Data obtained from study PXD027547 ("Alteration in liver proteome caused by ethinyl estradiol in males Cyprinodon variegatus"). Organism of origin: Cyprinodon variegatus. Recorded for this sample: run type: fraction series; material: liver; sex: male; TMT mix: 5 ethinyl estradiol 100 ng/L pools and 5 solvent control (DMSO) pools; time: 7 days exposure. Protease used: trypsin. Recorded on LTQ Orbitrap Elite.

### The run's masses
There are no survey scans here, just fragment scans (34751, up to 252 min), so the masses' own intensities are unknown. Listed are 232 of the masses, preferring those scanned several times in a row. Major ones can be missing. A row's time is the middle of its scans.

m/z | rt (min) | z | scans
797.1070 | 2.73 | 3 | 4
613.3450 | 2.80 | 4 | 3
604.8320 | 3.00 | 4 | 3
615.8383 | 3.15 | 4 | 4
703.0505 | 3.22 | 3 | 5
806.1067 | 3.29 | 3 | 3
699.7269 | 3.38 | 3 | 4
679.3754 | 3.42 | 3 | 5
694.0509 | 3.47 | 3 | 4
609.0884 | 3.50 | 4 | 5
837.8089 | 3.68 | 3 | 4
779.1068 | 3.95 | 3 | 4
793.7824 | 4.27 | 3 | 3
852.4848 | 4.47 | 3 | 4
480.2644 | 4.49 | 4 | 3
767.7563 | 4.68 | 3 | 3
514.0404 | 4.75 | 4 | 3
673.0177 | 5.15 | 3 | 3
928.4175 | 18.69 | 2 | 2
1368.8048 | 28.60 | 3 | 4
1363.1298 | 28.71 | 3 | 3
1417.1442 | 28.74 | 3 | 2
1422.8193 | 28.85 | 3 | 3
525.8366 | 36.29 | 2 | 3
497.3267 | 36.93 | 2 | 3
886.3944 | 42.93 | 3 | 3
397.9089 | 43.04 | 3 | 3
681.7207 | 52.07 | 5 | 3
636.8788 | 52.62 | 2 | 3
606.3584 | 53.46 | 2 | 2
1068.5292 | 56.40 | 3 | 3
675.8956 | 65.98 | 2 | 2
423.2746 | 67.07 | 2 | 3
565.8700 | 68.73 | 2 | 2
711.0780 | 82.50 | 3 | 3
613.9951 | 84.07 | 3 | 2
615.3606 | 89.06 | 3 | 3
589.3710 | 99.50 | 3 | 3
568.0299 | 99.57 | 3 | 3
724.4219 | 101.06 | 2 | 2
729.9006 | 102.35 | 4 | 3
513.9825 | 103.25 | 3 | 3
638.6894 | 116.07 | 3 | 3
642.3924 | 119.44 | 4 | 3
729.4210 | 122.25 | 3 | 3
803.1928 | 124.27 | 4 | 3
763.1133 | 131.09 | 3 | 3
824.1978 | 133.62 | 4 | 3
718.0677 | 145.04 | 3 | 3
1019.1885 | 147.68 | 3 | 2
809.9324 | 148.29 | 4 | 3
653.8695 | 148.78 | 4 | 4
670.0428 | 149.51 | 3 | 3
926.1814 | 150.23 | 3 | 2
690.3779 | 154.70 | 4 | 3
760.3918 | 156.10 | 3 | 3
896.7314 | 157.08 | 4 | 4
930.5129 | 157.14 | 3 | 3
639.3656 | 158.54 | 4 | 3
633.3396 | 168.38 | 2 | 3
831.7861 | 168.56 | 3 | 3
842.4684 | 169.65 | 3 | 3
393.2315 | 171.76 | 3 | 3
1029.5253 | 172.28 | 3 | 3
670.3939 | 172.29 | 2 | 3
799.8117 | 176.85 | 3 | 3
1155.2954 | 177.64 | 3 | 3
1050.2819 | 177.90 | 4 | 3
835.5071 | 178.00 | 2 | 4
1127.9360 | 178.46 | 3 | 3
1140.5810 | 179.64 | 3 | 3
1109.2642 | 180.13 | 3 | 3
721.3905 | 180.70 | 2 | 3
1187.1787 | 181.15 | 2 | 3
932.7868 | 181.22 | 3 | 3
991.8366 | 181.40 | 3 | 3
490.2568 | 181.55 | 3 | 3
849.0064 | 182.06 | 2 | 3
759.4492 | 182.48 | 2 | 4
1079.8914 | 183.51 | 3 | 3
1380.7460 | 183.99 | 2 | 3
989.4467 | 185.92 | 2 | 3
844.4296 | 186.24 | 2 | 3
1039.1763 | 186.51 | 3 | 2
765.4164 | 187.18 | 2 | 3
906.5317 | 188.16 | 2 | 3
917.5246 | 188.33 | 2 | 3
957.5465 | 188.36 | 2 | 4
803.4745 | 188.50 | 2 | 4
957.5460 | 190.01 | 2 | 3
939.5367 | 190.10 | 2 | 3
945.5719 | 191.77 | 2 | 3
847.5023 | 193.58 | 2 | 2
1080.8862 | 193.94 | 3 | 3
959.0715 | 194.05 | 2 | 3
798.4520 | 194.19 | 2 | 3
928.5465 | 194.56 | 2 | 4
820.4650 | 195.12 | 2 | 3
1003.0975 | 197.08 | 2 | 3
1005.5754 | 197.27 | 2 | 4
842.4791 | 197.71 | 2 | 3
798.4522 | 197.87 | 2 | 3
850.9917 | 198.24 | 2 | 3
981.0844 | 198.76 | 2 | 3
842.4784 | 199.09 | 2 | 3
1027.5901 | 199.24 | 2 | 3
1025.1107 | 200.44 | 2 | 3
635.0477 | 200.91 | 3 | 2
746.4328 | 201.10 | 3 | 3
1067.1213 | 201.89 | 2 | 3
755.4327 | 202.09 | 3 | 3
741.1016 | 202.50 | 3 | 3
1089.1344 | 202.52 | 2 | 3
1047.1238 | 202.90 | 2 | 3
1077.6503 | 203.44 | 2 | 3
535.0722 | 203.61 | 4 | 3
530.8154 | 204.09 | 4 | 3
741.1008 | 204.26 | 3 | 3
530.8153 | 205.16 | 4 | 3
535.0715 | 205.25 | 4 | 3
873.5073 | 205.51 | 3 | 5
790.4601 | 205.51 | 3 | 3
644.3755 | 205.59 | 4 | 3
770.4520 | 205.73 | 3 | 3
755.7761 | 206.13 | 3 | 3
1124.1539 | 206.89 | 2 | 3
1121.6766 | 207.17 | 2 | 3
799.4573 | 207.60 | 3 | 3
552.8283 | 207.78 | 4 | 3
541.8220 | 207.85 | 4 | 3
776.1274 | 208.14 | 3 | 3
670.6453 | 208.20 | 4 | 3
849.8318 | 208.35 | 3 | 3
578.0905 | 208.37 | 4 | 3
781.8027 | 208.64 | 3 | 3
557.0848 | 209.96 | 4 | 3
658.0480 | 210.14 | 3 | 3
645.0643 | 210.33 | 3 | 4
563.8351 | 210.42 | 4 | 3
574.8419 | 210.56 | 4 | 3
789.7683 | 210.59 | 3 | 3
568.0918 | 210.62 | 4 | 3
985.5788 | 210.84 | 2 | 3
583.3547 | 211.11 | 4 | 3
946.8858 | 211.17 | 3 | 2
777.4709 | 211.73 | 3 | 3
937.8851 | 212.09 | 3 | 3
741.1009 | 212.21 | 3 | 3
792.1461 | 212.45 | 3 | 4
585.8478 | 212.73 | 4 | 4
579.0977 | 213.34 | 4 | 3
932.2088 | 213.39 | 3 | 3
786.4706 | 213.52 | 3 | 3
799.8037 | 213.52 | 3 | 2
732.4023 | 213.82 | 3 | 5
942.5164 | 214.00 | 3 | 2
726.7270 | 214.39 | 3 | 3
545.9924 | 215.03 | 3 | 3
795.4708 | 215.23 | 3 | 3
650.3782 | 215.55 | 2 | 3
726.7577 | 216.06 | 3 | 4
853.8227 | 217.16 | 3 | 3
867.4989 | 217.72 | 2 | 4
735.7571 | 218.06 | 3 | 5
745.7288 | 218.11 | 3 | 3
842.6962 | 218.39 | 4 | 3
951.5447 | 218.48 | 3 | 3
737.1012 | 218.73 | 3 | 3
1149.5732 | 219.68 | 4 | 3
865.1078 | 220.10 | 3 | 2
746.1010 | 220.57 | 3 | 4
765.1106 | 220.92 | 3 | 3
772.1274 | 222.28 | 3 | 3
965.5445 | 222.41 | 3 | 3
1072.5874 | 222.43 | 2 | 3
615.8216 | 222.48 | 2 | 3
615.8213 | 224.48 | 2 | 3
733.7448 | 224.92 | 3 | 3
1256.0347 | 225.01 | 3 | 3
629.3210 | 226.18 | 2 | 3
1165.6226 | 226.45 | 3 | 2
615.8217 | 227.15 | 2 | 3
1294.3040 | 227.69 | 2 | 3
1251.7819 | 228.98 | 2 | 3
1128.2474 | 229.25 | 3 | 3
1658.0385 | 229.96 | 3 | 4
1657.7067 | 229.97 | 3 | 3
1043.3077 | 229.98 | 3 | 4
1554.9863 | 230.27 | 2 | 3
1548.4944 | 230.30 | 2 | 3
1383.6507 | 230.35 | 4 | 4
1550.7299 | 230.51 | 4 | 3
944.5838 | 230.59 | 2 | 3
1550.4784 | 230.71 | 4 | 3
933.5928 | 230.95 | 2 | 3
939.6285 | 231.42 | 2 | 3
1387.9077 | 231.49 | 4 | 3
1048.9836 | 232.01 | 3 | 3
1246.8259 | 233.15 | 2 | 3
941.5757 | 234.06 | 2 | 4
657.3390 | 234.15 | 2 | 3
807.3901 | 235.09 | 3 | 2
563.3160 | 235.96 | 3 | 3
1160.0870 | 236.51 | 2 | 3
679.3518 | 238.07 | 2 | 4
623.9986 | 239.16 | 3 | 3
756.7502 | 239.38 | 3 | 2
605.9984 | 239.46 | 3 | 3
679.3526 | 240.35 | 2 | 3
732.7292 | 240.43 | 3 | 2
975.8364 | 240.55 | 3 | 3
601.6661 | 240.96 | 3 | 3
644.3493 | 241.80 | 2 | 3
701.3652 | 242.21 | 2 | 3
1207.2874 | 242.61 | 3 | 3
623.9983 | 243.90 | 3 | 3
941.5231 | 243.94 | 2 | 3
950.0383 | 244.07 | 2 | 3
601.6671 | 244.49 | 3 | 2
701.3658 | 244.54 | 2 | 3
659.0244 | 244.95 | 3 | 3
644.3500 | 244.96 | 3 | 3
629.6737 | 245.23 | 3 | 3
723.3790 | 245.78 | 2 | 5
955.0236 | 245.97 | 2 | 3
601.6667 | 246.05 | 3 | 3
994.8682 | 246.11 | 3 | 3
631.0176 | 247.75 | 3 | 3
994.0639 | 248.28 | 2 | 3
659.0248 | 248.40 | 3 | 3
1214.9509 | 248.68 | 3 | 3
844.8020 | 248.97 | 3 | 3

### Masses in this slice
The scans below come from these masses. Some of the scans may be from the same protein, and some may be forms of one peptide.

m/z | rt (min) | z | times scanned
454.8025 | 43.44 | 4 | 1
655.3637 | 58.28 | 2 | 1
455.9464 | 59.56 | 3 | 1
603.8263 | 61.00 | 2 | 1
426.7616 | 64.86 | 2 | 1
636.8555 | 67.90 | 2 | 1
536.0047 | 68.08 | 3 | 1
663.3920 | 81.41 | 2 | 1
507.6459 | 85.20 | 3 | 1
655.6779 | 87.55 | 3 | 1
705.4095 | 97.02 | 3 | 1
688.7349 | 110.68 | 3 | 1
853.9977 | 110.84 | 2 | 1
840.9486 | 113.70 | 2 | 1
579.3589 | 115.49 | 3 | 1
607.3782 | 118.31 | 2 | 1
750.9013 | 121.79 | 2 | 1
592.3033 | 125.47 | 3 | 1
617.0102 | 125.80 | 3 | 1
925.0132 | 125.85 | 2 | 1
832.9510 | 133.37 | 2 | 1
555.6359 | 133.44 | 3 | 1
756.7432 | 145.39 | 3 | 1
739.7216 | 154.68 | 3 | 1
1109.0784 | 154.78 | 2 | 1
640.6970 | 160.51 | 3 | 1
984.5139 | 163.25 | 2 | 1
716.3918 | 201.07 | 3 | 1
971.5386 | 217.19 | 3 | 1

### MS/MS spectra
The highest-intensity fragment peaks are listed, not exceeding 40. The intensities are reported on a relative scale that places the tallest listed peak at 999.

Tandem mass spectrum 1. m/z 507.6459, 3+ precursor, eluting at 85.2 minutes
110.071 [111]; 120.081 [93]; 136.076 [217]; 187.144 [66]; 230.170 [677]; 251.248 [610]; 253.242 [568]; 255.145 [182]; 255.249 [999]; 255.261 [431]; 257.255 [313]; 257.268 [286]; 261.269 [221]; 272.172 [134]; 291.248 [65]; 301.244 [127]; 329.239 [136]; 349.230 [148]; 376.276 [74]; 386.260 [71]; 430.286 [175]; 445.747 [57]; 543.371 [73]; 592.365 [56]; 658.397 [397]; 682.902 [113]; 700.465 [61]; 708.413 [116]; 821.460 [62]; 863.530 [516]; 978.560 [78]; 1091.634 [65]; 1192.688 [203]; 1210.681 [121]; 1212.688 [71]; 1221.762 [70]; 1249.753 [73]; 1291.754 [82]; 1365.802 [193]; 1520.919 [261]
Annotation:
* 272.172 = y2 +PR
* 700.465 = y4 +AK[TMT6plex]
* 863.530 = y5 +Y
* 978.560 = y6 +D
* 1091.634 = y7 +L
* 1192.688 = y8 +T
* 329.239 = b1 +[TMT6plex]-V
* 430.286 = b2 +T
* 543.371 = b3 +L
* 658.397 = b4 +D
* 821.460 = b5 +Y
* 1249.753 = b7 +AK[TMT6plex]
* 255.145 = y2-NH3
* 301.244 = a1
* 1221.762 = a7
* 1520.919 = p
* 592.365 = internal YAK[TMT6plex]
* 136.076 = Imm-Y
* 230.170 = whole tag
What it could be:
1. [TMT6plex]-VTLDYAK[TMT6plex]PR (prob. 0.99)

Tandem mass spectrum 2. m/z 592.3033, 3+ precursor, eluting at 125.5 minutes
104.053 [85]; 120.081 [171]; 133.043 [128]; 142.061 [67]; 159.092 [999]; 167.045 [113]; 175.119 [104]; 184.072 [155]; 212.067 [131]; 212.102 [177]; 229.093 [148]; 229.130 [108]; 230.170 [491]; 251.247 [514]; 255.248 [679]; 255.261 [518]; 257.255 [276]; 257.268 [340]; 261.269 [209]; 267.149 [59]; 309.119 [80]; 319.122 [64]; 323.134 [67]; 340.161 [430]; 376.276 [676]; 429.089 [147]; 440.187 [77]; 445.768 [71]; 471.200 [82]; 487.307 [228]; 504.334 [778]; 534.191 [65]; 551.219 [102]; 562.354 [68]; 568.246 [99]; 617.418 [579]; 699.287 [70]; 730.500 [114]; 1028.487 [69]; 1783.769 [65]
Annotation:
* 376.276 = y1 +K[TMT6plex]
* 504.334 = y2 +Q
* 617.418 = y3 +L
* 730.500 = y4 +L
* 229.093 = b2 +NN
* 440.187 = b4 +PN
* 568.246 = b5 +Q
* 699.287 = b6 +M
* 487.307 = y2-NH3
* 212.067 = b2-NH3
* 309.119 = b3-NH3
* 551.219 = b5-NH3
* 212.102 = internal NP
* 340.161 = internal PNQ
* 471.200 = internal PNQM
* 104.053 = Imm-M
* 133.043 = Imm-C(cam)
* 159.092 = Imm-W
* 230.170 = whole tag
What it could be:
1. NNPNQMC[Carbamidomethyl]WLLQK[TMT6plex] (prob. 0.99)

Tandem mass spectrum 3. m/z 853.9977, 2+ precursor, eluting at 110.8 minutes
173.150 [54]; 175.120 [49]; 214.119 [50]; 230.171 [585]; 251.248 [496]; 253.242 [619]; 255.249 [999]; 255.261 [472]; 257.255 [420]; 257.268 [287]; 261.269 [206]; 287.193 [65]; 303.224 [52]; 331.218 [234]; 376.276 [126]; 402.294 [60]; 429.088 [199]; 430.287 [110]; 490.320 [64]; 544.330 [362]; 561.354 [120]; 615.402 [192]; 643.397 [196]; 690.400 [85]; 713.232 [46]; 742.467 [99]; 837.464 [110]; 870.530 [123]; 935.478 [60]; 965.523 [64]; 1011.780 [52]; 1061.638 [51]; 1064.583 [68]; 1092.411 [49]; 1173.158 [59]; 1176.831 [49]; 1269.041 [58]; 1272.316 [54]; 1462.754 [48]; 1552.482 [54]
Annotation:
* 376.276 = y1 +K[TMT6plex]
* 490.320 = y2 +N
* 561.354 = y3 +A
* 690.400 = y4 +E
* 837.464 = y5 +F
* 965.523 = y6 +Q
* 1064.583 = y7 +V
* 331.218 = b1 +[TMT6plex]-T
* 430.287 = b2 +V
* 544.330 = b3 +N
* 643.397 = b4 +V
* 742.467 = b5 +V
* 870.530 = b6 +Q
* 303.224 = a1
* 402.294 = a2
* 615.402 = a4
* 230.171 = whole tag
What it could be:
1. [TMT6plex]-TVNVVQFEANK[TMT6plex] (prob. 0.99)

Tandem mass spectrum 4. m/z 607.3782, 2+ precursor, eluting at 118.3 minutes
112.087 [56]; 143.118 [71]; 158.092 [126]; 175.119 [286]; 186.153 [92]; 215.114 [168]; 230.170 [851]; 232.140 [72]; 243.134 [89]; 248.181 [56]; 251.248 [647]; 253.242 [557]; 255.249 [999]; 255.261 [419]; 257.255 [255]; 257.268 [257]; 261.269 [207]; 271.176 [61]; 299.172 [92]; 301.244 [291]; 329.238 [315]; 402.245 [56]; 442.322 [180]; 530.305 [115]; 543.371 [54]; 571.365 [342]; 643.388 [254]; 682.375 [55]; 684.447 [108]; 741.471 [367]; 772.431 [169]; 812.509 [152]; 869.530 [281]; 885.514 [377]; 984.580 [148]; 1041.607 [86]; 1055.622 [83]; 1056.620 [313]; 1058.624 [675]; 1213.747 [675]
Annotation:
* 175.119 = y1 +R
* 232.140 = y2 +G
* 402.245 = y4 +GI
* 530.305 = y6 +GA
* 643.388 = y7 +L
* 772.431 = y8 +E
* 885.514 = y9 +L
* 329.238 = b1 +[TMT6plex]-V
* 442.322 = b2 +L
* 571.365 = b3 +E
* 684.447 = b4 +L
* 741.471 = b5 +G
* 812.509 = b6 +A
* 869.530 = b7 +G
* 158.092 = y1-NH3
* 215.114 = y2-NH3
* 301.244 = a1
* 543.371 = a3
* 1213.747 = p
* 299.172 = internal LGAG
* 112.087 = Imm-R-NH3
* 230.170 = whole tag
What it could be:
1. [TMT6plex]-VLELGAGIGR (prob. 0.99)

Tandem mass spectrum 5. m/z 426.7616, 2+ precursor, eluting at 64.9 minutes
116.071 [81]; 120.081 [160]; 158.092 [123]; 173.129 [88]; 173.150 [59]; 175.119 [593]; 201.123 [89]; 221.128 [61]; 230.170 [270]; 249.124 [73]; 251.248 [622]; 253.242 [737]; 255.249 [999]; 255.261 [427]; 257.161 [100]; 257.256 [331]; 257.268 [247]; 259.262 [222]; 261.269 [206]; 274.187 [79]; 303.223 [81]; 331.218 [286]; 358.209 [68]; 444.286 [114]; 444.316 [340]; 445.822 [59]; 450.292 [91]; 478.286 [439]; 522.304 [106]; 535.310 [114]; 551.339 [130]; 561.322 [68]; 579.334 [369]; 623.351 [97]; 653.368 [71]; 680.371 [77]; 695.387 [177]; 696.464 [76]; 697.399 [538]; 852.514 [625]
Annotation: none
What it could be: unassigned

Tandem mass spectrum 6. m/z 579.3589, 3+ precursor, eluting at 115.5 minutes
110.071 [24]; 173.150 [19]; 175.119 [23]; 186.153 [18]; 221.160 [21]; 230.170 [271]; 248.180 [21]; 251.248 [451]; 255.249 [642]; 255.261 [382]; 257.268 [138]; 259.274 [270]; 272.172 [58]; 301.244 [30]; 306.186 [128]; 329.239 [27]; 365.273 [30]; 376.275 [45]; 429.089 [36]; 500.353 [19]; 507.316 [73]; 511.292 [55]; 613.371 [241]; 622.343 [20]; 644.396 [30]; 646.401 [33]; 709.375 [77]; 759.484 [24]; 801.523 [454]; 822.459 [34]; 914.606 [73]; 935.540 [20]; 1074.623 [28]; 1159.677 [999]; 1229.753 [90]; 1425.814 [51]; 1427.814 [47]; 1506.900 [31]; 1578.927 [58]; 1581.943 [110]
Annotation:
* 376.275 = y1 +K[TMT6plex]
* 507.316 = y2 +M
* 622.343 = y3 +D
* 709.375 = y4 +S
* 822.459 = y5 +I
* 935.540 = y6 +I
* 329.239 = b1 +[TMT6plex]-V
* 801.523 = b3 +K[TMT6plex]D
* 914.606 = b4 +I
* 1229.753 = b7 +ISD
* 301.244 = a1
* 230.170 = whole tag
What it could be:
1. [TMT6plex]-VK[TMT6plex]DIISDMK[TMT6plex] (prob. 0.99)

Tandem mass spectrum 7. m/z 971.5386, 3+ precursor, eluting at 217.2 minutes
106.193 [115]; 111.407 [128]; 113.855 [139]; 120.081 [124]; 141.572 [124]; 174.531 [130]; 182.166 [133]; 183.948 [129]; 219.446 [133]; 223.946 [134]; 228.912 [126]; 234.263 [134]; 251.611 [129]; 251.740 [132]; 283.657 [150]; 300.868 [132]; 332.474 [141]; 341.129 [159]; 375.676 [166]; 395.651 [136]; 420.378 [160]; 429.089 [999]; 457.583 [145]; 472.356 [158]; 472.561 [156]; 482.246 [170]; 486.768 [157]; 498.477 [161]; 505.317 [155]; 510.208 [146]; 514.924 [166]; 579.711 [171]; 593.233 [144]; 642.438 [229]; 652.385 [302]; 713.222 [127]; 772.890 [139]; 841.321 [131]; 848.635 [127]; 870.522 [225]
Annotation:
* 505.317 = y2 +EK[TMT6plex]
* 652.385 = y3 +F
* 642.438 = b4
* 870.522 = b6 +NN
* 120.081 = Imm-F
What it could be:
1. [TMT6plex]-TLVVNNLSFSATEEVLQSVFEK[TMT6plex] (prob. 0.60)

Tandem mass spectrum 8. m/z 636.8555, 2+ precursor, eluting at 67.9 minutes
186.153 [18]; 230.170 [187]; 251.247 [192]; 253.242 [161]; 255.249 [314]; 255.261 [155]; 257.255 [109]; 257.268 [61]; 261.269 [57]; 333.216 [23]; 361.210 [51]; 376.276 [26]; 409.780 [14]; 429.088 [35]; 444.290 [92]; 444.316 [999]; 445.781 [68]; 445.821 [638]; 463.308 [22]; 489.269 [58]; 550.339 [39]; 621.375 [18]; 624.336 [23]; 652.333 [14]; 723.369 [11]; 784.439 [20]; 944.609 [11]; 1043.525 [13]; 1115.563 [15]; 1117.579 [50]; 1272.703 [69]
Annotation:
* 376.276 = y1 +K[TMT6plex]
* 463.308 = y2 +S
* 550.339 = y3 +S
* 621.375 = y4 +A
* 784.439 = y5 +Y
* 361.210 = b1 +[TMT6plex]-M
* 489.269 = b2 +Q
* 652.333 = b3 +Y
* 723.369 = b4 +A
* 333.216 = a1
* 624.336 = a3
* 1272.703 = p
* 230.170 = whole tag
What it could be:
1. [TMT6plex]-MQYASSK[TMT6plex] (prob. 0.90)

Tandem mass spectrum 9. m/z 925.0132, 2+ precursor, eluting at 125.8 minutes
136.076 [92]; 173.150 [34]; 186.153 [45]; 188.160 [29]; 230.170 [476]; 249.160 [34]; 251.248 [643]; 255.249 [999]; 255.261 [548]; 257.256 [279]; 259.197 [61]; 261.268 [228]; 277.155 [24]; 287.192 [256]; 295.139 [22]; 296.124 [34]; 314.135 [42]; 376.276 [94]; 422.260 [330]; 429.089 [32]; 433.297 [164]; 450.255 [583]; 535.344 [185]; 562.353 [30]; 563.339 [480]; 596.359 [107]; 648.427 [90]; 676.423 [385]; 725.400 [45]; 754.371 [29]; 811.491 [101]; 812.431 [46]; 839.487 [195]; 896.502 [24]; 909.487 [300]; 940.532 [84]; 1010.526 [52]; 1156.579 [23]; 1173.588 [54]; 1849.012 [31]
Annotation:
* 376.276 = y1 +K[TMT6plex]
* 433.297 = y2 +G
* 596.359 = y3 +Y
* 725.400 = y4 +E
* 812.431 = y5 +S
* 909.487 = y6 +P
* 1010.526 = y7 +T
* 1173.588 = y8 +Y
* 287.192 = b1 +[TMT6plex]-G
* 450.255 = b2 +Y
* 563.339 = b3 +I
* 676.423 = b4 +L
* 839.487 = b5 +Y
* 940.532 = b6 +T
* 1156.579 = y8-NH3
* 259.197 = a1
* 422.260 = a2
* 535.344 = a3
* 648.427 = a4
* 811.491 = a5
* 1849.012 = p
* 249.160 = internal YI-CO
* 277.155 = internal YI
* 296.124 = internal PSE-H2O
* 314.135 = internal PSE
* 136.076 = Imm-Y
* 230.170 = whole tag
What it could be:
1. [TMT6plex]-GYILYTPSEYGK[TMT6plex] (prob. 0.99)

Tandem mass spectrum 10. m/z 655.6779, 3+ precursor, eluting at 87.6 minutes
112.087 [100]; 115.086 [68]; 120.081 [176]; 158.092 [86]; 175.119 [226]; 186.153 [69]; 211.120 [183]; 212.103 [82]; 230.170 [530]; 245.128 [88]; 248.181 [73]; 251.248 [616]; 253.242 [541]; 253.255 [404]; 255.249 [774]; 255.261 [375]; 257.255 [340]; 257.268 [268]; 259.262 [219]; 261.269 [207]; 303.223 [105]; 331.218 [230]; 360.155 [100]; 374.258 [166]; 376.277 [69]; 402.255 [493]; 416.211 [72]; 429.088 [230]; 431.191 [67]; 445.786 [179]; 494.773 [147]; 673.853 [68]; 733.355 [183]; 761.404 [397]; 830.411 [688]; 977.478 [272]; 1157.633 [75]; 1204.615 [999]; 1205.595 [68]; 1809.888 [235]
Annotation:
* 175.119 = y1 +R
* 733.355 = y6
* 830.411 = y7 +P
* 977.478 = y8 +F
* 1204.615 = y10 +AR
* 331.218 = b1 +[TMT6plex]-T
* 402.255 = b2 +A
* 761.404 = b5 +PFD
* 494.773 = b7²⁺ +AR
* 673.853 = b10²⁺ +FPN
* 158.092 = y1-NH3
* 303.223 = a1
* 374.258 = a2
* 212.103 = internal PN
* 245.128 = internal PF
* 360.155 = internal PFD
* 431.191 = internal APFD
* 112.087 = Imm-R-NH3
* 120.081 = Imm-F
* 230.170 = whole tag
What it could be:
1. [TMT6plex]-TAPFDARFPNTNQTR (prob. 0.99)

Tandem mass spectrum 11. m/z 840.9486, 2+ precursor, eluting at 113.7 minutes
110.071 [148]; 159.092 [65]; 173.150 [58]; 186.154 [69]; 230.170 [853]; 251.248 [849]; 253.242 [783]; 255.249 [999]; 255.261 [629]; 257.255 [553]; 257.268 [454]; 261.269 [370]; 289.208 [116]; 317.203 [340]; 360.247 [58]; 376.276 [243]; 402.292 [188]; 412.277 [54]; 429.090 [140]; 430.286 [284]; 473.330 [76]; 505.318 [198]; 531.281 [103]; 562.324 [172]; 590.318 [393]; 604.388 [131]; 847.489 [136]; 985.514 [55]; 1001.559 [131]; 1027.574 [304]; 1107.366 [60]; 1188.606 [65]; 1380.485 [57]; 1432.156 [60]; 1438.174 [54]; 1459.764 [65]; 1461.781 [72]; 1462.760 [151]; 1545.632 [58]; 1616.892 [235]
Annotation:
* 376.276 = y1 +K[TMT6plex]
* 505.318 = y2 +E
* 604.388 = y3 +V
* 847.489 = y5 +GW
* 317.203 = b1 +[TMT6plex]-S
* 430.286 = b2 +L
* 590.318 = b3 +C[Carbamidomethyl]
* 1027.574 = y7-CH4SO
* 412.277 = b2-H2O
* 289.208 = a1
* 402.292 = a2
* 562.324 = a3
* 159.092 = Imm-W
* 230.170 = whole tag
What it could be:
1. [TMT6plex]-SLC[Carbamidomethyl]PM[Oxidation]GWVEK[TMT6plex] (prob. 0.99)

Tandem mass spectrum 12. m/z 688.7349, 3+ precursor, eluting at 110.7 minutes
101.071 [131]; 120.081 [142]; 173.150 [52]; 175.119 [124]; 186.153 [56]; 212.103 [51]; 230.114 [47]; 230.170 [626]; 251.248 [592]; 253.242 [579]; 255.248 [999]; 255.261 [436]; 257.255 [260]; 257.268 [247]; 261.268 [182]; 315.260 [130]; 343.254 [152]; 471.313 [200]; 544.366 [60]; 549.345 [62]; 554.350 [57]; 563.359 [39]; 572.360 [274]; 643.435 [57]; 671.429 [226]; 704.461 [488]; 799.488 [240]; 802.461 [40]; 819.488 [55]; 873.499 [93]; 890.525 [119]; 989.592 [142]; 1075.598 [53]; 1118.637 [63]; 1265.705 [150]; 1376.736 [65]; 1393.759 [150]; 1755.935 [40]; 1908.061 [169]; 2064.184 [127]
Annotation:
* 175.119 = y1 +R
* 704.461 = y4 +ATK[TMT6plex]
* 819.488 = y5 +D
* 890.525 = y6 +A
* 989.592 = y7 +V
* 1118.637 = y8 +E
* 1265.705 = y9 +F
* 1393.759 = y10 +Q
* 343.254 = b1 +[TMT6plex]-L
* 471.313 = b2 +Q
* 572.360 = b3 +T
* 671.429 = b4 +V
* 799.488 = b5 +Q
* 1075.598 = b7 +FE
* 802.461 = y5-NH3
* 873.499 = y6-NH3
* 1376.736 = y10-NH3
* 554.350 = b3-H2O
* 315.260 = a1
* 544.366 = a3
* 643.435 = a4
* 2064.184 = p
* 101.071 = Imm-Q
* 120.081 = Imm-F
* 230.170 = whole tag
What it could be:
1. [TMT6plex]-LQTVQFEVADATK[TMT6plex]R (prob. 0.99)

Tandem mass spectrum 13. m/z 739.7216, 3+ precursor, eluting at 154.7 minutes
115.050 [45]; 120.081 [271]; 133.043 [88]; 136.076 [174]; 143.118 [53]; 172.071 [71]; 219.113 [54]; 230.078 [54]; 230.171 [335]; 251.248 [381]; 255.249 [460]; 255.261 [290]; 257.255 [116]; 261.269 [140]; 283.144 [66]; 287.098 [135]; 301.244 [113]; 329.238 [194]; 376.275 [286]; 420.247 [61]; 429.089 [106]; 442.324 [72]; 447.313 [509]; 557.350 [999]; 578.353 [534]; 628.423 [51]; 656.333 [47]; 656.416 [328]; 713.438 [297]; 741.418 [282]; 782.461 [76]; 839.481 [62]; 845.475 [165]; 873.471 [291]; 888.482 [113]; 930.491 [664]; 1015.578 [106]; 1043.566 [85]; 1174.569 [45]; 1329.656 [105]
Annotation:
* 376.275 = y1 +K[TMT6plex]
* 447.313 = y2 +A
* 578.353 = y3 +M
* 741.418 = y4 +Y
* 888.482 = y5 +F
* 1174.569 = y9
* 329.238 = b1 +[TMT6plex]-V
* 442.324 = b2 +L
* 557.350 = b3 +D
* 656.416 = b4 +V
* 713.438 = b5 +G
* 873.471 = b6 +C[Carbamidomethyl]
* 930.491 = b7 +G
* 1043.566 = b8 +I
* 1329.656 = b12
* 301.244 = a1
* 628.423 = a4
* 845.475 = a6
* 1015.578 = a8
* 115.050 = internal GG
* 172.071 = internal GGG
* 230.078 = internal GGD
* 287.098 = internal GGGD
* 120.081 = Imm-F
* 133.043 = Imm-C(cam)
* 136.076 = Imm-Y
* 230.171 = whole tag
What it could be:
1. [TMT6plex]-VLDVGC[Carbamidomethyl]GIGGGDFYMAK[TMT6plex] (prob. 0.99)

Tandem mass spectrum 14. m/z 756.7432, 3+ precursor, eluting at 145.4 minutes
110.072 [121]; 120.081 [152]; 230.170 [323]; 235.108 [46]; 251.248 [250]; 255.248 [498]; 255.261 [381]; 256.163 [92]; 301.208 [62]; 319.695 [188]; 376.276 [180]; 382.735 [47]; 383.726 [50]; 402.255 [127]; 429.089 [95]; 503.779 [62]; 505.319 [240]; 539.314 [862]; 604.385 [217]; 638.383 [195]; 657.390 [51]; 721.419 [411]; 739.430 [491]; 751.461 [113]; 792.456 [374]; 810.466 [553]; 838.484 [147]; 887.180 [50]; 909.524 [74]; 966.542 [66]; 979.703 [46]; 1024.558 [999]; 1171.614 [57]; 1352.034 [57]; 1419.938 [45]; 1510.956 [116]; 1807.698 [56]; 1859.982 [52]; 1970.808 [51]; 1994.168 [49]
Annotation:
* 376.276 = y1 +K[TMT6plex]
* 505.319 = y2 +E
* 604.385 = y3 +V
* 751.461 = y4 +F
* 838.484 = y5 +S
* 966.542 = y6 +Q
* 301.208 = b1 +[TMT6plex]-A
* 402.255 = b2 +T
* 539.314 = b3 +H
* 638.383 = b4 +V
* 319.695 = b4²⁺
* 739.430 = b5 +T
* 810.466 = b6 +A
* 909.524 = b7 +V
* 1024.558 = b8 +D
* 1171.614 = b9 +F
* 721.419 = b5-H2O
* 792.456 = b6-H2O
* 503.779 = b8-H2O²⁺
* 235.108 = internal SF
* 110.072 = Imm-H
* 120.081 = Imm-F
* 230.170 = whole tag
What it could be:
1. [TMT6plex]-ATHVTAVDFMQSFVEK[TMT6plex] (prob. 0.99)

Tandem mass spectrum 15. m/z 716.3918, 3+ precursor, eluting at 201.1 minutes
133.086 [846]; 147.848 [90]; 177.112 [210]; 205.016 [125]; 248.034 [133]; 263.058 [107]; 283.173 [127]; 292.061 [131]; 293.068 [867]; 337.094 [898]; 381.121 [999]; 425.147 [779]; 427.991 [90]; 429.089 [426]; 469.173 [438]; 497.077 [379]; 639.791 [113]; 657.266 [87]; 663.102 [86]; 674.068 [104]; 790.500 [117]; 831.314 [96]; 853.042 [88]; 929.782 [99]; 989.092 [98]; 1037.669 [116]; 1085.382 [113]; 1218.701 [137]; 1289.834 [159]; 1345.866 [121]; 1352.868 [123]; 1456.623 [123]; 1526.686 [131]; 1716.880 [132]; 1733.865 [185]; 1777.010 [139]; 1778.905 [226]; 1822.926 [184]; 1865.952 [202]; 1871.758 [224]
Annotation: none
What it could be: no reliable match

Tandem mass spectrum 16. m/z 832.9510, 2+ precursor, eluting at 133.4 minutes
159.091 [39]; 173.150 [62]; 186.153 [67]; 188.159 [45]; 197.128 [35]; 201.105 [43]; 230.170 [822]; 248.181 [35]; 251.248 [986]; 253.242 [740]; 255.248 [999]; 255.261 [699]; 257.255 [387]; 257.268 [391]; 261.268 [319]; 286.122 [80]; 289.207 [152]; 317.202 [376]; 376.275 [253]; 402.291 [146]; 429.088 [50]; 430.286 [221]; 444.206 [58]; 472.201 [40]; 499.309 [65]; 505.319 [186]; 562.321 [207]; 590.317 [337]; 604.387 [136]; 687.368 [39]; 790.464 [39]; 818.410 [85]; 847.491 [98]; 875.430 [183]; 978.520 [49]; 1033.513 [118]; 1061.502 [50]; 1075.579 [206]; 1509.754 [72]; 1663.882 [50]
Against scan 11, this peptide measures about 16.00 Da lighter. The peaks in common include scan 11's b1, b2, b3, y1, y2, y3 and y5.
Annotation:
* 376.275 = y1 +K[TMT6plex]
* 505.319 = y2 +E
* 604.387 = y3 +V
* 790.464 = y4 +W
* 847.491 = y5 +G
* 978.520 = y6 +M
* 1075.579 = y7 +P
* 317.202 = b1 +[TMT6plex]-S
* 430.286 = b2 +L
* 590.317 = b3 +C[Carbamidomethyl]
* 687.368 = b4 +P
* 818.410 = b5 +M
* 875.430 = b6 +G
* 1061.502 = b7 +W
* 289.207 = a1
* 402.291 = a2
* 562.321 = a3
* 1033.513 = a7
* 286.122 = internal PMG
* 472.201 = internal PMGW
* 159.091 = Imm-W
* 230.170 = whole tag
What it could be:
1. [TMT6plex]-SLC[Carbamidomethyl]PMGWVEK[TMT6plex] (prob. 0.99)

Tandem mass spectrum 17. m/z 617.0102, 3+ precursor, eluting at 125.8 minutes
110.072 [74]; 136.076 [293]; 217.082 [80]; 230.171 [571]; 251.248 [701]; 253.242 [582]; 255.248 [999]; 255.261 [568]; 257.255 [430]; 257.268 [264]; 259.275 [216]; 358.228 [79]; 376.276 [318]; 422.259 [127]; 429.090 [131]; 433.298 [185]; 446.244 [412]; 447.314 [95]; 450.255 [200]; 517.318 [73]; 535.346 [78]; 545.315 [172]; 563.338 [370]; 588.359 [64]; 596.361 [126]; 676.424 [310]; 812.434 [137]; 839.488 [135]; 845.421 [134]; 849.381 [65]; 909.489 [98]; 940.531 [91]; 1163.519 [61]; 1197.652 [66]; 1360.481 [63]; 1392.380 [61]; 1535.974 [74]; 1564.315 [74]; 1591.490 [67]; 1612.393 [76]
The same neutral mass as scan 9, at another charge and at about the same time. Shared peaks include scan 9's b4, b5, b6, y1, y2, y3, y5 and y6.
Annotation:
* 376.276 = y1 +K[TMT6plex]
* 433.298 = y2 +G
* 596.361 = y3 +Y
* 812.434 = y5 +SE
* 909.489 = y6 +P
* 450.255 = b2 +[TMT6plex]-GY
* 563.338 = b3 +I
* 676.424 = b4 +L
* 839.488 = b5 +Y
* 940.531 = b6 +T
* 446.244 = y6-H2O²⁺
* 422.259 = a2
* 535.346 = a3
* 136.076 = Imm-Y
* 230.171 = whole tag
What it could be:
1. [TMT6plex]-GYILYTPSEYGK[TMT6plex] (prob. 0.99)

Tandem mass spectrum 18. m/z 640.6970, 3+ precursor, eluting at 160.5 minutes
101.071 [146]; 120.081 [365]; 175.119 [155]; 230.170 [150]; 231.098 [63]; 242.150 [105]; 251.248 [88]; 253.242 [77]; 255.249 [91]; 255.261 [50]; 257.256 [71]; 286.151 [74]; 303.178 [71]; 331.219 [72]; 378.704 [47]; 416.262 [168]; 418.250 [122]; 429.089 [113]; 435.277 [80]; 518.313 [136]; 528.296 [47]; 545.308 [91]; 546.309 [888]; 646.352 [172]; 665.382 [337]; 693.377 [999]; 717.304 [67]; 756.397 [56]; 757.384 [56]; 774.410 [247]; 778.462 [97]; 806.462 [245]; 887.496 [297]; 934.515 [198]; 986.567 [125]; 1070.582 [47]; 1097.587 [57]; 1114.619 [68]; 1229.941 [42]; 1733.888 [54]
Annotation:
* 175.119 = y1 +R
* 303.178 = y2 +Q
* 416.262 = y3 +L
* 545.308 = y4 +E
* 646.352 = y5 +T
* 774.410 = y6 +Q
* 887.496 = y7 +I
* 986.567 = y8 +V
* 1114.619 = y9 +Q
* 331.219 = b1 +[TMT6plex]-T
* 418.250 = b2 +S
* 546.309 = b3 +Q
* 693.377 = b4 +F
* 806.462 = b5 +I
* 934.515 = b6 +Q
* 286.151 = y2-NH3
* 756.397 = y6-H2O
* 757.384 = y6-NH3
* 378.704 = y6-H2O²⁺
* 1097.587 = y9-NH3
* 528.296 = b3-H2O
* 518.313 = a3
* 665.382 = a4
* 778.462 = a5
* 231.098 = internal TE
* 242.150 = internal IQ
* 101.071 = Imm-Q
* 120.081 = Imm-F
* 230.170 = whole tag
What it could be:
1. [TMT6plex]-TSQFIQVIQTELQR (prob. 0.99)

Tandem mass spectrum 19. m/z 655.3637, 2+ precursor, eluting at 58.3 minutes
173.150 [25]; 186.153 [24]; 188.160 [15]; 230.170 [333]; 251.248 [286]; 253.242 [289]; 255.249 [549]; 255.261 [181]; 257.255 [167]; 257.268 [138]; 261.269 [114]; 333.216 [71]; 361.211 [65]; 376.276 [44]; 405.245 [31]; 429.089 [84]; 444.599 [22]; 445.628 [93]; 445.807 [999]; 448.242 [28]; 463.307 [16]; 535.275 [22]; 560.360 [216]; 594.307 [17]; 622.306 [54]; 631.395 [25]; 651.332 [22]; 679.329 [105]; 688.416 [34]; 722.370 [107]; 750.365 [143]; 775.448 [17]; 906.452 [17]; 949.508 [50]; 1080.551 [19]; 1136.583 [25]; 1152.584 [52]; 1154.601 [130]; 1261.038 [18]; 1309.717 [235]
Annotation:
* 376.276 = y1 +K[TMT6plex]
* 463.307 = y2 +S
* 560.360 = y3 +P
* 631.395 = y4 +A
* 688.416 = y5 +G
* 775.448 = y6 +S
* 949.508 = y8 +SS
* 361.211 = b1 +[TMT6plex]-M
* 448.242 = b2 +S
* 535.275 = b3 +S
* 622.306 = b4 +S
* 679.329 = b5 +G
* 750.365 = b6 +A
* 333.216 = a1
* 594.307 = a4
* 651.332 = a5
* 722.370 = a6
* 1309.717 = p
* 230.170 = whole tag
What it could be:
1. [TMT6plex]-MSSSGAPSK[TMT6plex] (prob. 0.99)

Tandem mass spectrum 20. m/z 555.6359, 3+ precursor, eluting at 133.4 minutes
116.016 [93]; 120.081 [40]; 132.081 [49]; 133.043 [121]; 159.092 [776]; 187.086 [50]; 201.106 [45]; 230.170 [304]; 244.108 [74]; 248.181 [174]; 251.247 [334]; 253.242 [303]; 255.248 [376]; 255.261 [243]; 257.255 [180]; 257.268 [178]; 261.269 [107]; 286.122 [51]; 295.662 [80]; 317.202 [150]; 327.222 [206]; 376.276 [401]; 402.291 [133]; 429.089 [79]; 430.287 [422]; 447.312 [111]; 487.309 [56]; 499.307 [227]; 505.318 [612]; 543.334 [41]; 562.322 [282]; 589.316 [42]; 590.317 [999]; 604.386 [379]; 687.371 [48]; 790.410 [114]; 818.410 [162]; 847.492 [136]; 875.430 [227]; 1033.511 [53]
The same neutral mass as scan 16, at another charge and at about the same time. The peaks in common include scan 16's b3, b4, b5, b6, y1, y2, y3 and y5.
Annotation:
* 376.276 = y1 +K[TMT6plex]
* 505.318 = y2 +E
* 604.386 = y3 +V
* 847.492 = y5 +GW
* 317.202 = b1 +[TMT6plex]-S
* 430.287 = b2 +L
* 590.317 = b3 +C[Carbamidomethyl]
* 687.371 = b4 +P
* 818.410 = b5 +M
* 875.430 = b6 +G
* 487.309 = y2-H2O
* 402.291 = a2
* 562.322 = a3
* 244.108 = internal GW
* 286.122 = internal PMG
* 133.043 = Imm-C(cam)
* 159.092 = Imm-W
* 230.170 = whole tag
What it could be:
1. [TMT6plex]-SLC[Carbamidomethyl]PMGWVEK[TMT6plex] (prob. 0.99)

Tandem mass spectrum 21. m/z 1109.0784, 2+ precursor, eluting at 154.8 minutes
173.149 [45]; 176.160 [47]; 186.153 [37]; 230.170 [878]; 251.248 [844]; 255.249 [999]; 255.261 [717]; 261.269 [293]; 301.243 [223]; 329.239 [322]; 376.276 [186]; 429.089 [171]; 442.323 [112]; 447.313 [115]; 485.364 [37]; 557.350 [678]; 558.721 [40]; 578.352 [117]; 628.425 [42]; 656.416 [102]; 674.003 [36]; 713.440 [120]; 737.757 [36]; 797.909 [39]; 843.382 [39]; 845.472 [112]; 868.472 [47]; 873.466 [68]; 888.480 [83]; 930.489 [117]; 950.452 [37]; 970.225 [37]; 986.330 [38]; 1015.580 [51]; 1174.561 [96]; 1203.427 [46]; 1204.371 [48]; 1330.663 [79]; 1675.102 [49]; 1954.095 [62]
Same neutral mass as scan 13, in a different charge state and at about the same time. The peaks in common include scan 13's b4, b5, b6, b7, y1, y2, y3 and y5.
Annotation:
* 376.276 = y1 +K[TMT6plex]
* 447.313 = y2 +A
* 578.352 = y3 +M
* 888.480 = y5 +FY
* 329.239 = b1 +[TMT6plex]-V
* 442.323 = b2 +L
* 557.350 = b3 +D
* 656.416 = b4 +V
* 713.440 = b5 +G
* 873.466 = b6 +C[Carbamidomethyl]
* 930.489 = b7 +G
* 301.243 = a1
* 628.425 = a4
* 845.472 = a6
* 230.170 = whole tag
What it could be:
1. [TMT6plex]-VLDVGC[Carbamidomethyl]GIGGGDFYMAK[TMT6plex] (prob. 0.99)

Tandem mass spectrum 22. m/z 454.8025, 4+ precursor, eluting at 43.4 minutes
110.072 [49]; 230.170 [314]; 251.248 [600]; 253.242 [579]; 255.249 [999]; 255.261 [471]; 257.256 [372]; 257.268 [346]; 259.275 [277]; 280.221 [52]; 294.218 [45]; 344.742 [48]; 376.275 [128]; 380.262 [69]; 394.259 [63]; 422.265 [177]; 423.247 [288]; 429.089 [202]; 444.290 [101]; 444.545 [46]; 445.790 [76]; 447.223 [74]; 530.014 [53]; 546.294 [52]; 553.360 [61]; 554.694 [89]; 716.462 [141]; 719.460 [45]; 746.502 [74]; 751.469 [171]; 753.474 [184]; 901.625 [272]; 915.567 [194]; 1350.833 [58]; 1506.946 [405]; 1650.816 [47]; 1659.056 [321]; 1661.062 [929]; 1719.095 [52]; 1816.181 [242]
Annotation:
* 376.275 = y1 +K[TMT6plex]
* 901.625 = y4 +PAK[TMT6plex]
* 294.218 = b1²⁺ +[TMT6plex]-K[TMT6plex]
* 394.259 = b3²⁺ +EA
* 915.567 = b4 +Q
* 1816.181 = p
* 230.170 = whole tag
What it could be:
1. [TMT6plex]-K[TMT6plex]EAQPAK[TMT6plex]K[TMT6plex] (prob. 0.90)

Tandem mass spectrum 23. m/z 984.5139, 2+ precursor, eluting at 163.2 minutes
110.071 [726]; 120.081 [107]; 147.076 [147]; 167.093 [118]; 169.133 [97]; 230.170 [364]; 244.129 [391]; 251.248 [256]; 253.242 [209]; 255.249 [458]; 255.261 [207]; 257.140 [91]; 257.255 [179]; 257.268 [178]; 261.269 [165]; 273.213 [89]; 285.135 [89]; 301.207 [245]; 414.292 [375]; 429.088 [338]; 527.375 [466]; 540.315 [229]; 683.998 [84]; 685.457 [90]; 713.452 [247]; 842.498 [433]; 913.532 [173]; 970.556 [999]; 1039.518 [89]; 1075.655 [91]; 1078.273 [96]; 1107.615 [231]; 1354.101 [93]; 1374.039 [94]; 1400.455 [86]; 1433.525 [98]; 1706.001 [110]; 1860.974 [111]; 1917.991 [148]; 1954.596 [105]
Annotation:
* 147.076 = y1 +Q
* 244.129 = y2 +P
* 301.207 = b1 +[TMT6plex]-A
* 414.292 = b2 +L
* 527.375 = b3 +L
* 713.452 = b4 +W
* 842.498 = b5 +E
* 913.532 = b6 +A
* 970.556 = b7 +G
* 1107.615 = b8 +H
* 273.213 = a1
* 685.457 = a4
* 257.140 = internal HF-CO
* 285.135 = internal HF
* 110.071 = Imm-H
* 120.081 = Imm-F
* 230.170 = whole tag
What it could be:
1. [TMT6plex]-ALLWEAGHFLNQDPQ (prob. 0.99)

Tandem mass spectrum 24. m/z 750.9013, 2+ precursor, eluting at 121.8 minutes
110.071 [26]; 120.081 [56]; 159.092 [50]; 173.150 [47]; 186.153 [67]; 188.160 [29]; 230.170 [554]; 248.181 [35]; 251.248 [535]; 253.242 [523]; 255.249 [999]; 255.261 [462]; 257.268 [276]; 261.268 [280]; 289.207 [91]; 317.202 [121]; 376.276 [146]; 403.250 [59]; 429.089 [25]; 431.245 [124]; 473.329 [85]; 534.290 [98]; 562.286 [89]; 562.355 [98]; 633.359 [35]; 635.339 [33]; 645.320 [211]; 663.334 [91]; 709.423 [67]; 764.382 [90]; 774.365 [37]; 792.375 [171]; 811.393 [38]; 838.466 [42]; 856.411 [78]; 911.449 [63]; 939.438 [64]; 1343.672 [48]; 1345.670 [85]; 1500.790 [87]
Annotation:
* 376.276 = y1 +K[TMT6plex]
* 562.355 = y2 +W
* 709.423 = y3 +F
* 838.466 = y4 +E
* 317.202 = b1 +[TMT6plex]-S
* 431.245 = b2 +N
* 562.286 = b3 +M
* 663.334 = b4 +T
* 792.375 = b5 +E
* 939.438 = b6 +F
* 645.320 = b4-H2O
* 774.365 = b5-H2O
* 289.207 = a1
* 403.250 = a2
* 534.290 = a3
* 635.339 = a4
* 764.382 = a5
* 911.449 = a6
* 1500.790 = p
* 120.081 = Imm-F
* 159.092 = Imm-W
* 230.170 = whole tag
What it could be:
1. [TMT6plex]-SNMTEFWK[TMT6plex] (prob. 0.99)

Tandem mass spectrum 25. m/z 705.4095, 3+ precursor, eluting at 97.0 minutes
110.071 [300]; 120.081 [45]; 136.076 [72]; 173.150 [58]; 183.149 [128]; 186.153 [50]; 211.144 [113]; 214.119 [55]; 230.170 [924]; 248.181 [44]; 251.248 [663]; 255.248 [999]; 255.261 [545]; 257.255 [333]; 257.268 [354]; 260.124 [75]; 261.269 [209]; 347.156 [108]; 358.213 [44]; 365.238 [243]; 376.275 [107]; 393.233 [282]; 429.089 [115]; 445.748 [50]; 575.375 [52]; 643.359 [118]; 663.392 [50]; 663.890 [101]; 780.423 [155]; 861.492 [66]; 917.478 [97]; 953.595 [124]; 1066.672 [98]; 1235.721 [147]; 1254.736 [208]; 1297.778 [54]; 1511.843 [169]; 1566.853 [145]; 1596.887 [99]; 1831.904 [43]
Annotation:
* 376.275 = y1 +K[TMT6plex]
* 1235.721 = y7
* 1511.843 = y9 +FE
* 861.492 = y11²⁺ +PI
* 393.233 = b1 +[TMT6plex]-Y
* 365.238 = a1
* 575.375 = a3
* 120.081 = Imm-F
* 136.076 = Imm-Y
* 230.170 = whole tag
What it could be:
1. [TMT6plex]-YPIFEGQETSK[TMT6plex]K[TMT6plex] (prob. 0.90)

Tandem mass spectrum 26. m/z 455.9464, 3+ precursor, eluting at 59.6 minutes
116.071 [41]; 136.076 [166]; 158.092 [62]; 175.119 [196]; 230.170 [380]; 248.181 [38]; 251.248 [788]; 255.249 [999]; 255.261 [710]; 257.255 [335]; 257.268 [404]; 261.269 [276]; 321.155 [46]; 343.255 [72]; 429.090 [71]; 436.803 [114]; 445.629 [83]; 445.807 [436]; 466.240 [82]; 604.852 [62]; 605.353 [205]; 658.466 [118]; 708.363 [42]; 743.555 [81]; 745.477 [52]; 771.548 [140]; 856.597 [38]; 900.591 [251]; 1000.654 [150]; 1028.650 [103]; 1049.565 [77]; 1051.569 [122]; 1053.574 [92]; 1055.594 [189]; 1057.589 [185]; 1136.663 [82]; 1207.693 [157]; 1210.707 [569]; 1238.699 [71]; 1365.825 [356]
Annotation:
* 175.119 = y1 +R
* 466.240 = y3 +QY
* 708.363 = y5 +LE
* 658.466 = b2 +[TMT6plex]-AK[TMT6plex]
* 771.548 = b3 +L
* 900.591 = b4 +E
* 1028.650 = b5 +Q
* 158.092 = y1-NH3
* 321.155 = y2-NH3
* 743.555 = a3
* 1000.654 = a5
* 1365.825 = p
* 136.076 = Imm-Y
* 230.170 = whole tag
What it could be:
1. [TMT6plex]-AK[TMT6plex]LEQYR (prob. 0.99)

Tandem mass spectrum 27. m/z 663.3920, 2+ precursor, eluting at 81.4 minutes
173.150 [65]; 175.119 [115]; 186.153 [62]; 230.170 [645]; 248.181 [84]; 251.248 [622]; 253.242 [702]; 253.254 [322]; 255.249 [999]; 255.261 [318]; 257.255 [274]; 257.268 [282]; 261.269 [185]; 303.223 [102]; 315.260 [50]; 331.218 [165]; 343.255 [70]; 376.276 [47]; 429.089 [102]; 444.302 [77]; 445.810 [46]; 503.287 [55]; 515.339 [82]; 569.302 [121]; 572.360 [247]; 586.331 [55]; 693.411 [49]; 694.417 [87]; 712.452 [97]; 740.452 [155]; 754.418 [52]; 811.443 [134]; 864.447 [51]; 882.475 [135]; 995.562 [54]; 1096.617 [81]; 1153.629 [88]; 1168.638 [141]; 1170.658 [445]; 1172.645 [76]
Annotation:
* 175.119 = y1 +R
* 586.331 = y5
* 754.418 = y7 +PA
* 811.443 = y8 +G
* 882.475 = y9 +A
* 995.562 = y10 +I
* 331.218 = b1 +[TMT6plex]-T
* 444.302 = b2 +I
* 515.339 = b3 +A
* 572.360 = b4 +G
* 740.452 = b6 +PA
* 569.302 = y5-NH3
* 303.223 = a1
* 712.452 = a6
* 230.170 = whole tag
What it could be:
1. [TMT6plex]-TIAGPAPSLNR (prob. 0.99)

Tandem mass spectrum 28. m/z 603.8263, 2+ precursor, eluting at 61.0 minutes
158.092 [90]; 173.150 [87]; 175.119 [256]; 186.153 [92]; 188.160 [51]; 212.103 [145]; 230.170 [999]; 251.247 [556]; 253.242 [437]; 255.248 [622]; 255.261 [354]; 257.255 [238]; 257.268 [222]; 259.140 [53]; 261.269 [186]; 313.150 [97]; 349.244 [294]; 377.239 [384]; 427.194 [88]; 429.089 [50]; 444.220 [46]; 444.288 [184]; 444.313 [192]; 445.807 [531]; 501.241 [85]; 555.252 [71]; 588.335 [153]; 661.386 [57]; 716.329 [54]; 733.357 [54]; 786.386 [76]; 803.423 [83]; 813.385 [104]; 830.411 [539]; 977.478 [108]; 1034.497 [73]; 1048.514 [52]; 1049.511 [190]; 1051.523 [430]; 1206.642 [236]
Relative to scan 10, the neutral mass is about 758.37 Da lighter. The peaks in common include scan 10's y1, y6 and y7.
Annotation:
* 175.119 = y1 +R
* 733.357 = y6
* 830.411 = y7 +P
* 377.239 = b1 +[TMT6plex]-F
* 588.335 = b3 +PN
* 803.423 = b5 +TN
* 158.092 = y1-NH3
* 259.140 = y2-NH3
* 501.241 = y4-NH3
* 716.329 = y6-NH3
* 813.385 = y7-NH3
* 349.244 = a1
* 1206.642 = p
* 313.150 = internal PNT
* 427.194 = internal PNTN
* 555.252 = internal PNTNQ
* 230.170 = whole tag
What it could be:
1. [TMT6plex]-FPNTNQTR (prob. 0.99)

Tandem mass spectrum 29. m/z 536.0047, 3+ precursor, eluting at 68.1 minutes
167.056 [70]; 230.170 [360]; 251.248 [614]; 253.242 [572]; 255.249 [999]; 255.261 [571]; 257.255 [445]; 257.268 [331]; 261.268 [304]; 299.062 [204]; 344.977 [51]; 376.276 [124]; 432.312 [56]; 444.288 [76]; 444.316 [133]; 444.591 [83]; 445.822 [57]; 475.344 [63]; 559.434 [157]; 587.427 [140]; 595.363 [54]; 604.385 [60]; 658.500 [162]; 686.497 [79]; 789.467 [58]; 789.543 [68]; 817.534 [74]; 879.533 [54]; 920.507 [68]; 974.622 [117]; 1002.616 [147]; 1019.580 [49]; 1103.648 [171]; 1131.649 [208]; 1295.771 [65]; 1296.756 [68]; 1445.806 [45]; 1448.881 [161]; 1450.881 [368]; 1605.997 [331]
Annotation:
* 376.276 = y1 +K[TMT6plex]
* 475.344 = y2 +V
* 604.385 = y3 +E
* 789.467 = y5 +GQ
* 920.507 = y6 +M
* 1019.580 = y7 +V
* 587.427 = b1 +[TMT6plex]-K[TMT6plex]
* 686.497 = b2 +V
* 817.534 = b3 +M
* 1002.616 = b5 +GQ
* 1131.649 = b6 +E
* 559.434 = a1
* 658.500 = a2
* 789.543 = a3
* 974.622 = a5
* 1605.997 = p
* 230.170 = whole tag
What it could be:
1. [TMT6plex]-K[TMT6plex]VMGQEVK[TMT6plex] (prob. 0.99)

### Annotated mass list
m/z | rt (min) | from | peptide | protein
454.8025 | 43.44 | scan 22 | [TMT6plex]-K[TMT6plex]EAQPAK[TMT6plex]K[TMT6plex] | Nucleolin (A0A3Q2CX89)
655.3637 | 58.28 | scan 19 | [TMT6plex]-MSSSGAPSK[TMT6plex] | Nucleolin (A0A3Q2CX89)
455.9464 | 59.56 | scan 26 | [TMT6plex]-AK[TMT6plex]LEQYR | Cytochrome c oxidase subunit (A0A3Q2DLF7)
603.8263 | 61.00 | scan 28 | [TMT6plex]-FPNTNQTR | Cytochrome c oxidase subunit (A0A3Q2DLF7)
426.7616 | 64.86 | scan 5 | no label | -
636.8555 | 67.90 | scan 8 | [TMT6plex]-MQYASSK[TMT6plex] | Cofilin-2-like (A0A3Q2D7M3)
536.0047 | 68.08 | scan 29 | [TMT6plex]-K[TMT6plex]VMGQEVK[TMT6plex] | Nucleolin (A0A3Q2CX89)
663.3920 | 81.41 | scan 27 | [TMT6plex]-TIAGPAPSLNR | Mitotic spindle positioning (A0A3Q2EB59)
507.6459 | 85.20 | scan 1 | [TMT6plex]-VTLDYAK[TMT6plex]PR | Nucleolin (A0A3Q2CX89)
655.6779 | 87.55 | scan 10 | [TMT6plex]-TAPFDARFPNTNQTR | Cytochrome c oxidase subunit (A0A3Q2DLF7)
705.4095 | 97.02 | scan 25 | [TMT6plex]-YPIFEGQETSK[TMT6plex]K[TMT6plex] | Glycine--tRNA ligase (A0A3Q2CK21)
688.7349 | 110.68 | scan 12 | [TMT6plex]-LQTVQFEVADATK[TMT6plex]R | phosphoethanolamine N-methyltransferase (A0A3Q2E2D2)
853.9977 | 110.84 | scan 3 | [TMT6plex]-TVNVVQFEANK[TMT6plex] | Glycine--tRNA ligase (A0A3Q2CK21)
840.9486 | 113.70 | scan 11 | [TMT6plex]-SLC[Carbamidomethyl]PM[Oxidation]GWVEK[TMT6plex] | Cytochrome c oxidase subunit (A0A3Q2DLF7)
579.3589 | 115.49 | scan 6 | [TMT6plex]-VK[TMT6plex]DIISDMK[TMT6plex] | Cofilin-2-like (A0A3Q2D7M3)
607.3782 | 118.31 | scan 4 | [TMT6plex]-VLELGAGIGR | phosphoethanolamine N-methyltransferase (A0A3Q2E2D2)
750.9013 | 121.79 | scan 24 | [TMT6plex]-SNMTEFWK[TMT6plex] | phosphoethanolamine N-methyltransferase (A0A3Q2E2D2)
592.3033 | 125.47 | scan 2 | NNPNQMC[Carbamidomethyl]WLLQK[TMT6plex] | phosphoethanolamine N-methyltransferase (A0A3Q2E2D2)
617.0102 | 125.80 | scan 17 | [TMT6plex]-GYILYTPSEYGK[TMT6plex] | phosphoethanolamine N-methyltransferase (A0A3Q2E2D2)
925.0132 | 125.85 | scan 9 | [TMT6plex]-GYILYTPSEYGK[TMT6plex] | phosphoethanolamine N-methyltransferase (A0A3Q2E2D2)
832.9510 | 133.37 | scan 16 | [TMT6plex]-SLC[Carbamidomethyl]PMGWVEK[TMT6plex] | Cytochrome c oxidase subunit (A0A3Q2DLF7)
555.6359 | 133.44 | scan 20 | [TMT6plex]-SLC[Carbamidomethyl]PMGWVEK[TMT6plex] | Cytochrome c oxidase subunit (A0A3Q2DLF7)
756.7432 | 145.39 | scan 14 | [TMT6plex]-ATHVTAVDFMQSFVEK[TMT6plex] | phosphoethanolamine N-methyltransferase (A0A3Q2E2D2)
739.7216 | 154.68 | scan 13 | [TMT6plex]-VLDVGC[Carbamidomethyl]GIGGGDFYMAK[TMT6plex] | phosphoethanolamine N-methyltransferase (A0A3Q2E2D2)
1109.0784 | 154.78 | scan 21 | [TMT6plex]-VLDVGC[Carbamidomethyl]GIGGGDFYMAK[TMT6plex] | phosphoethanolamine N-methyltransferase (A0A3Q2E2D2)
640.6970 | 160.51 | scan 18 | [TMT6plex]-TSQFIQVIQTELQR | phosphoethanolamine N-methyltransferase (A0A3Q2E2D2)
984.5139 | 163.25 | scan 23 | [TMT6plex]-ALLWEAGHFLNQDPQ | Mitotic spindle positioning (A0A3Q2EB59)
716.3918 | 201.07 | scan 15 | no label | -
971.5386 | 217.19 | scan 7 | [TMT6plex]-TLVVNNLSFSATEEVLQSVFEK[TMT6plex] (uncertain) | Nucleolin (A0A3Q2CX89), if the peptide is right

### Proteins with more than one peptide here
- Scans 1, 19, 22 and 29: 4 peptides of Nucleolin (A0A3Q2CX89). These scans cover residues 257-264, 334-341, 443-451 and 607-615 of its 685 residues. Scan 7 may belong here too.
- Scans 2, 4, 9, 12, 13, 14, 17, 18, 21 and 24: 8 peptides of phosphoethanolamine N-methyltransferase (A0A3Q2E2D2). These scans cover residues 6-13, 53-62, 71-86, 212-223, 286-302, 330-343, 406-417 and 433-446 of its 492 residues.
- Scans 3 and 25: 2 peptides of Glycine--tRNA ligase (A0A3Q2CK21). These scans cover residues 503-513 and 735-746 of its 751 residues.
- Scans 6 and 8: 2 peptides of Cofilin-2-like (A0A3Q2D7M3). These scans cover residues 11-19 and 109-115 of its 161 residues.
- Scans 10, 11, 16, 20, 26 and 28: 4 peptides of Cytochrome c oxidase subunit (A0A3Q2DLF7). These scans cover residues 7-28 and 63-72 of its 86 residues.
- Scans 23 and 27: 2 peptides of Mitotic spindle positioning (A0A3Q2EB59). These scans cover residues 83-93 and 769-783 of its 783 residues.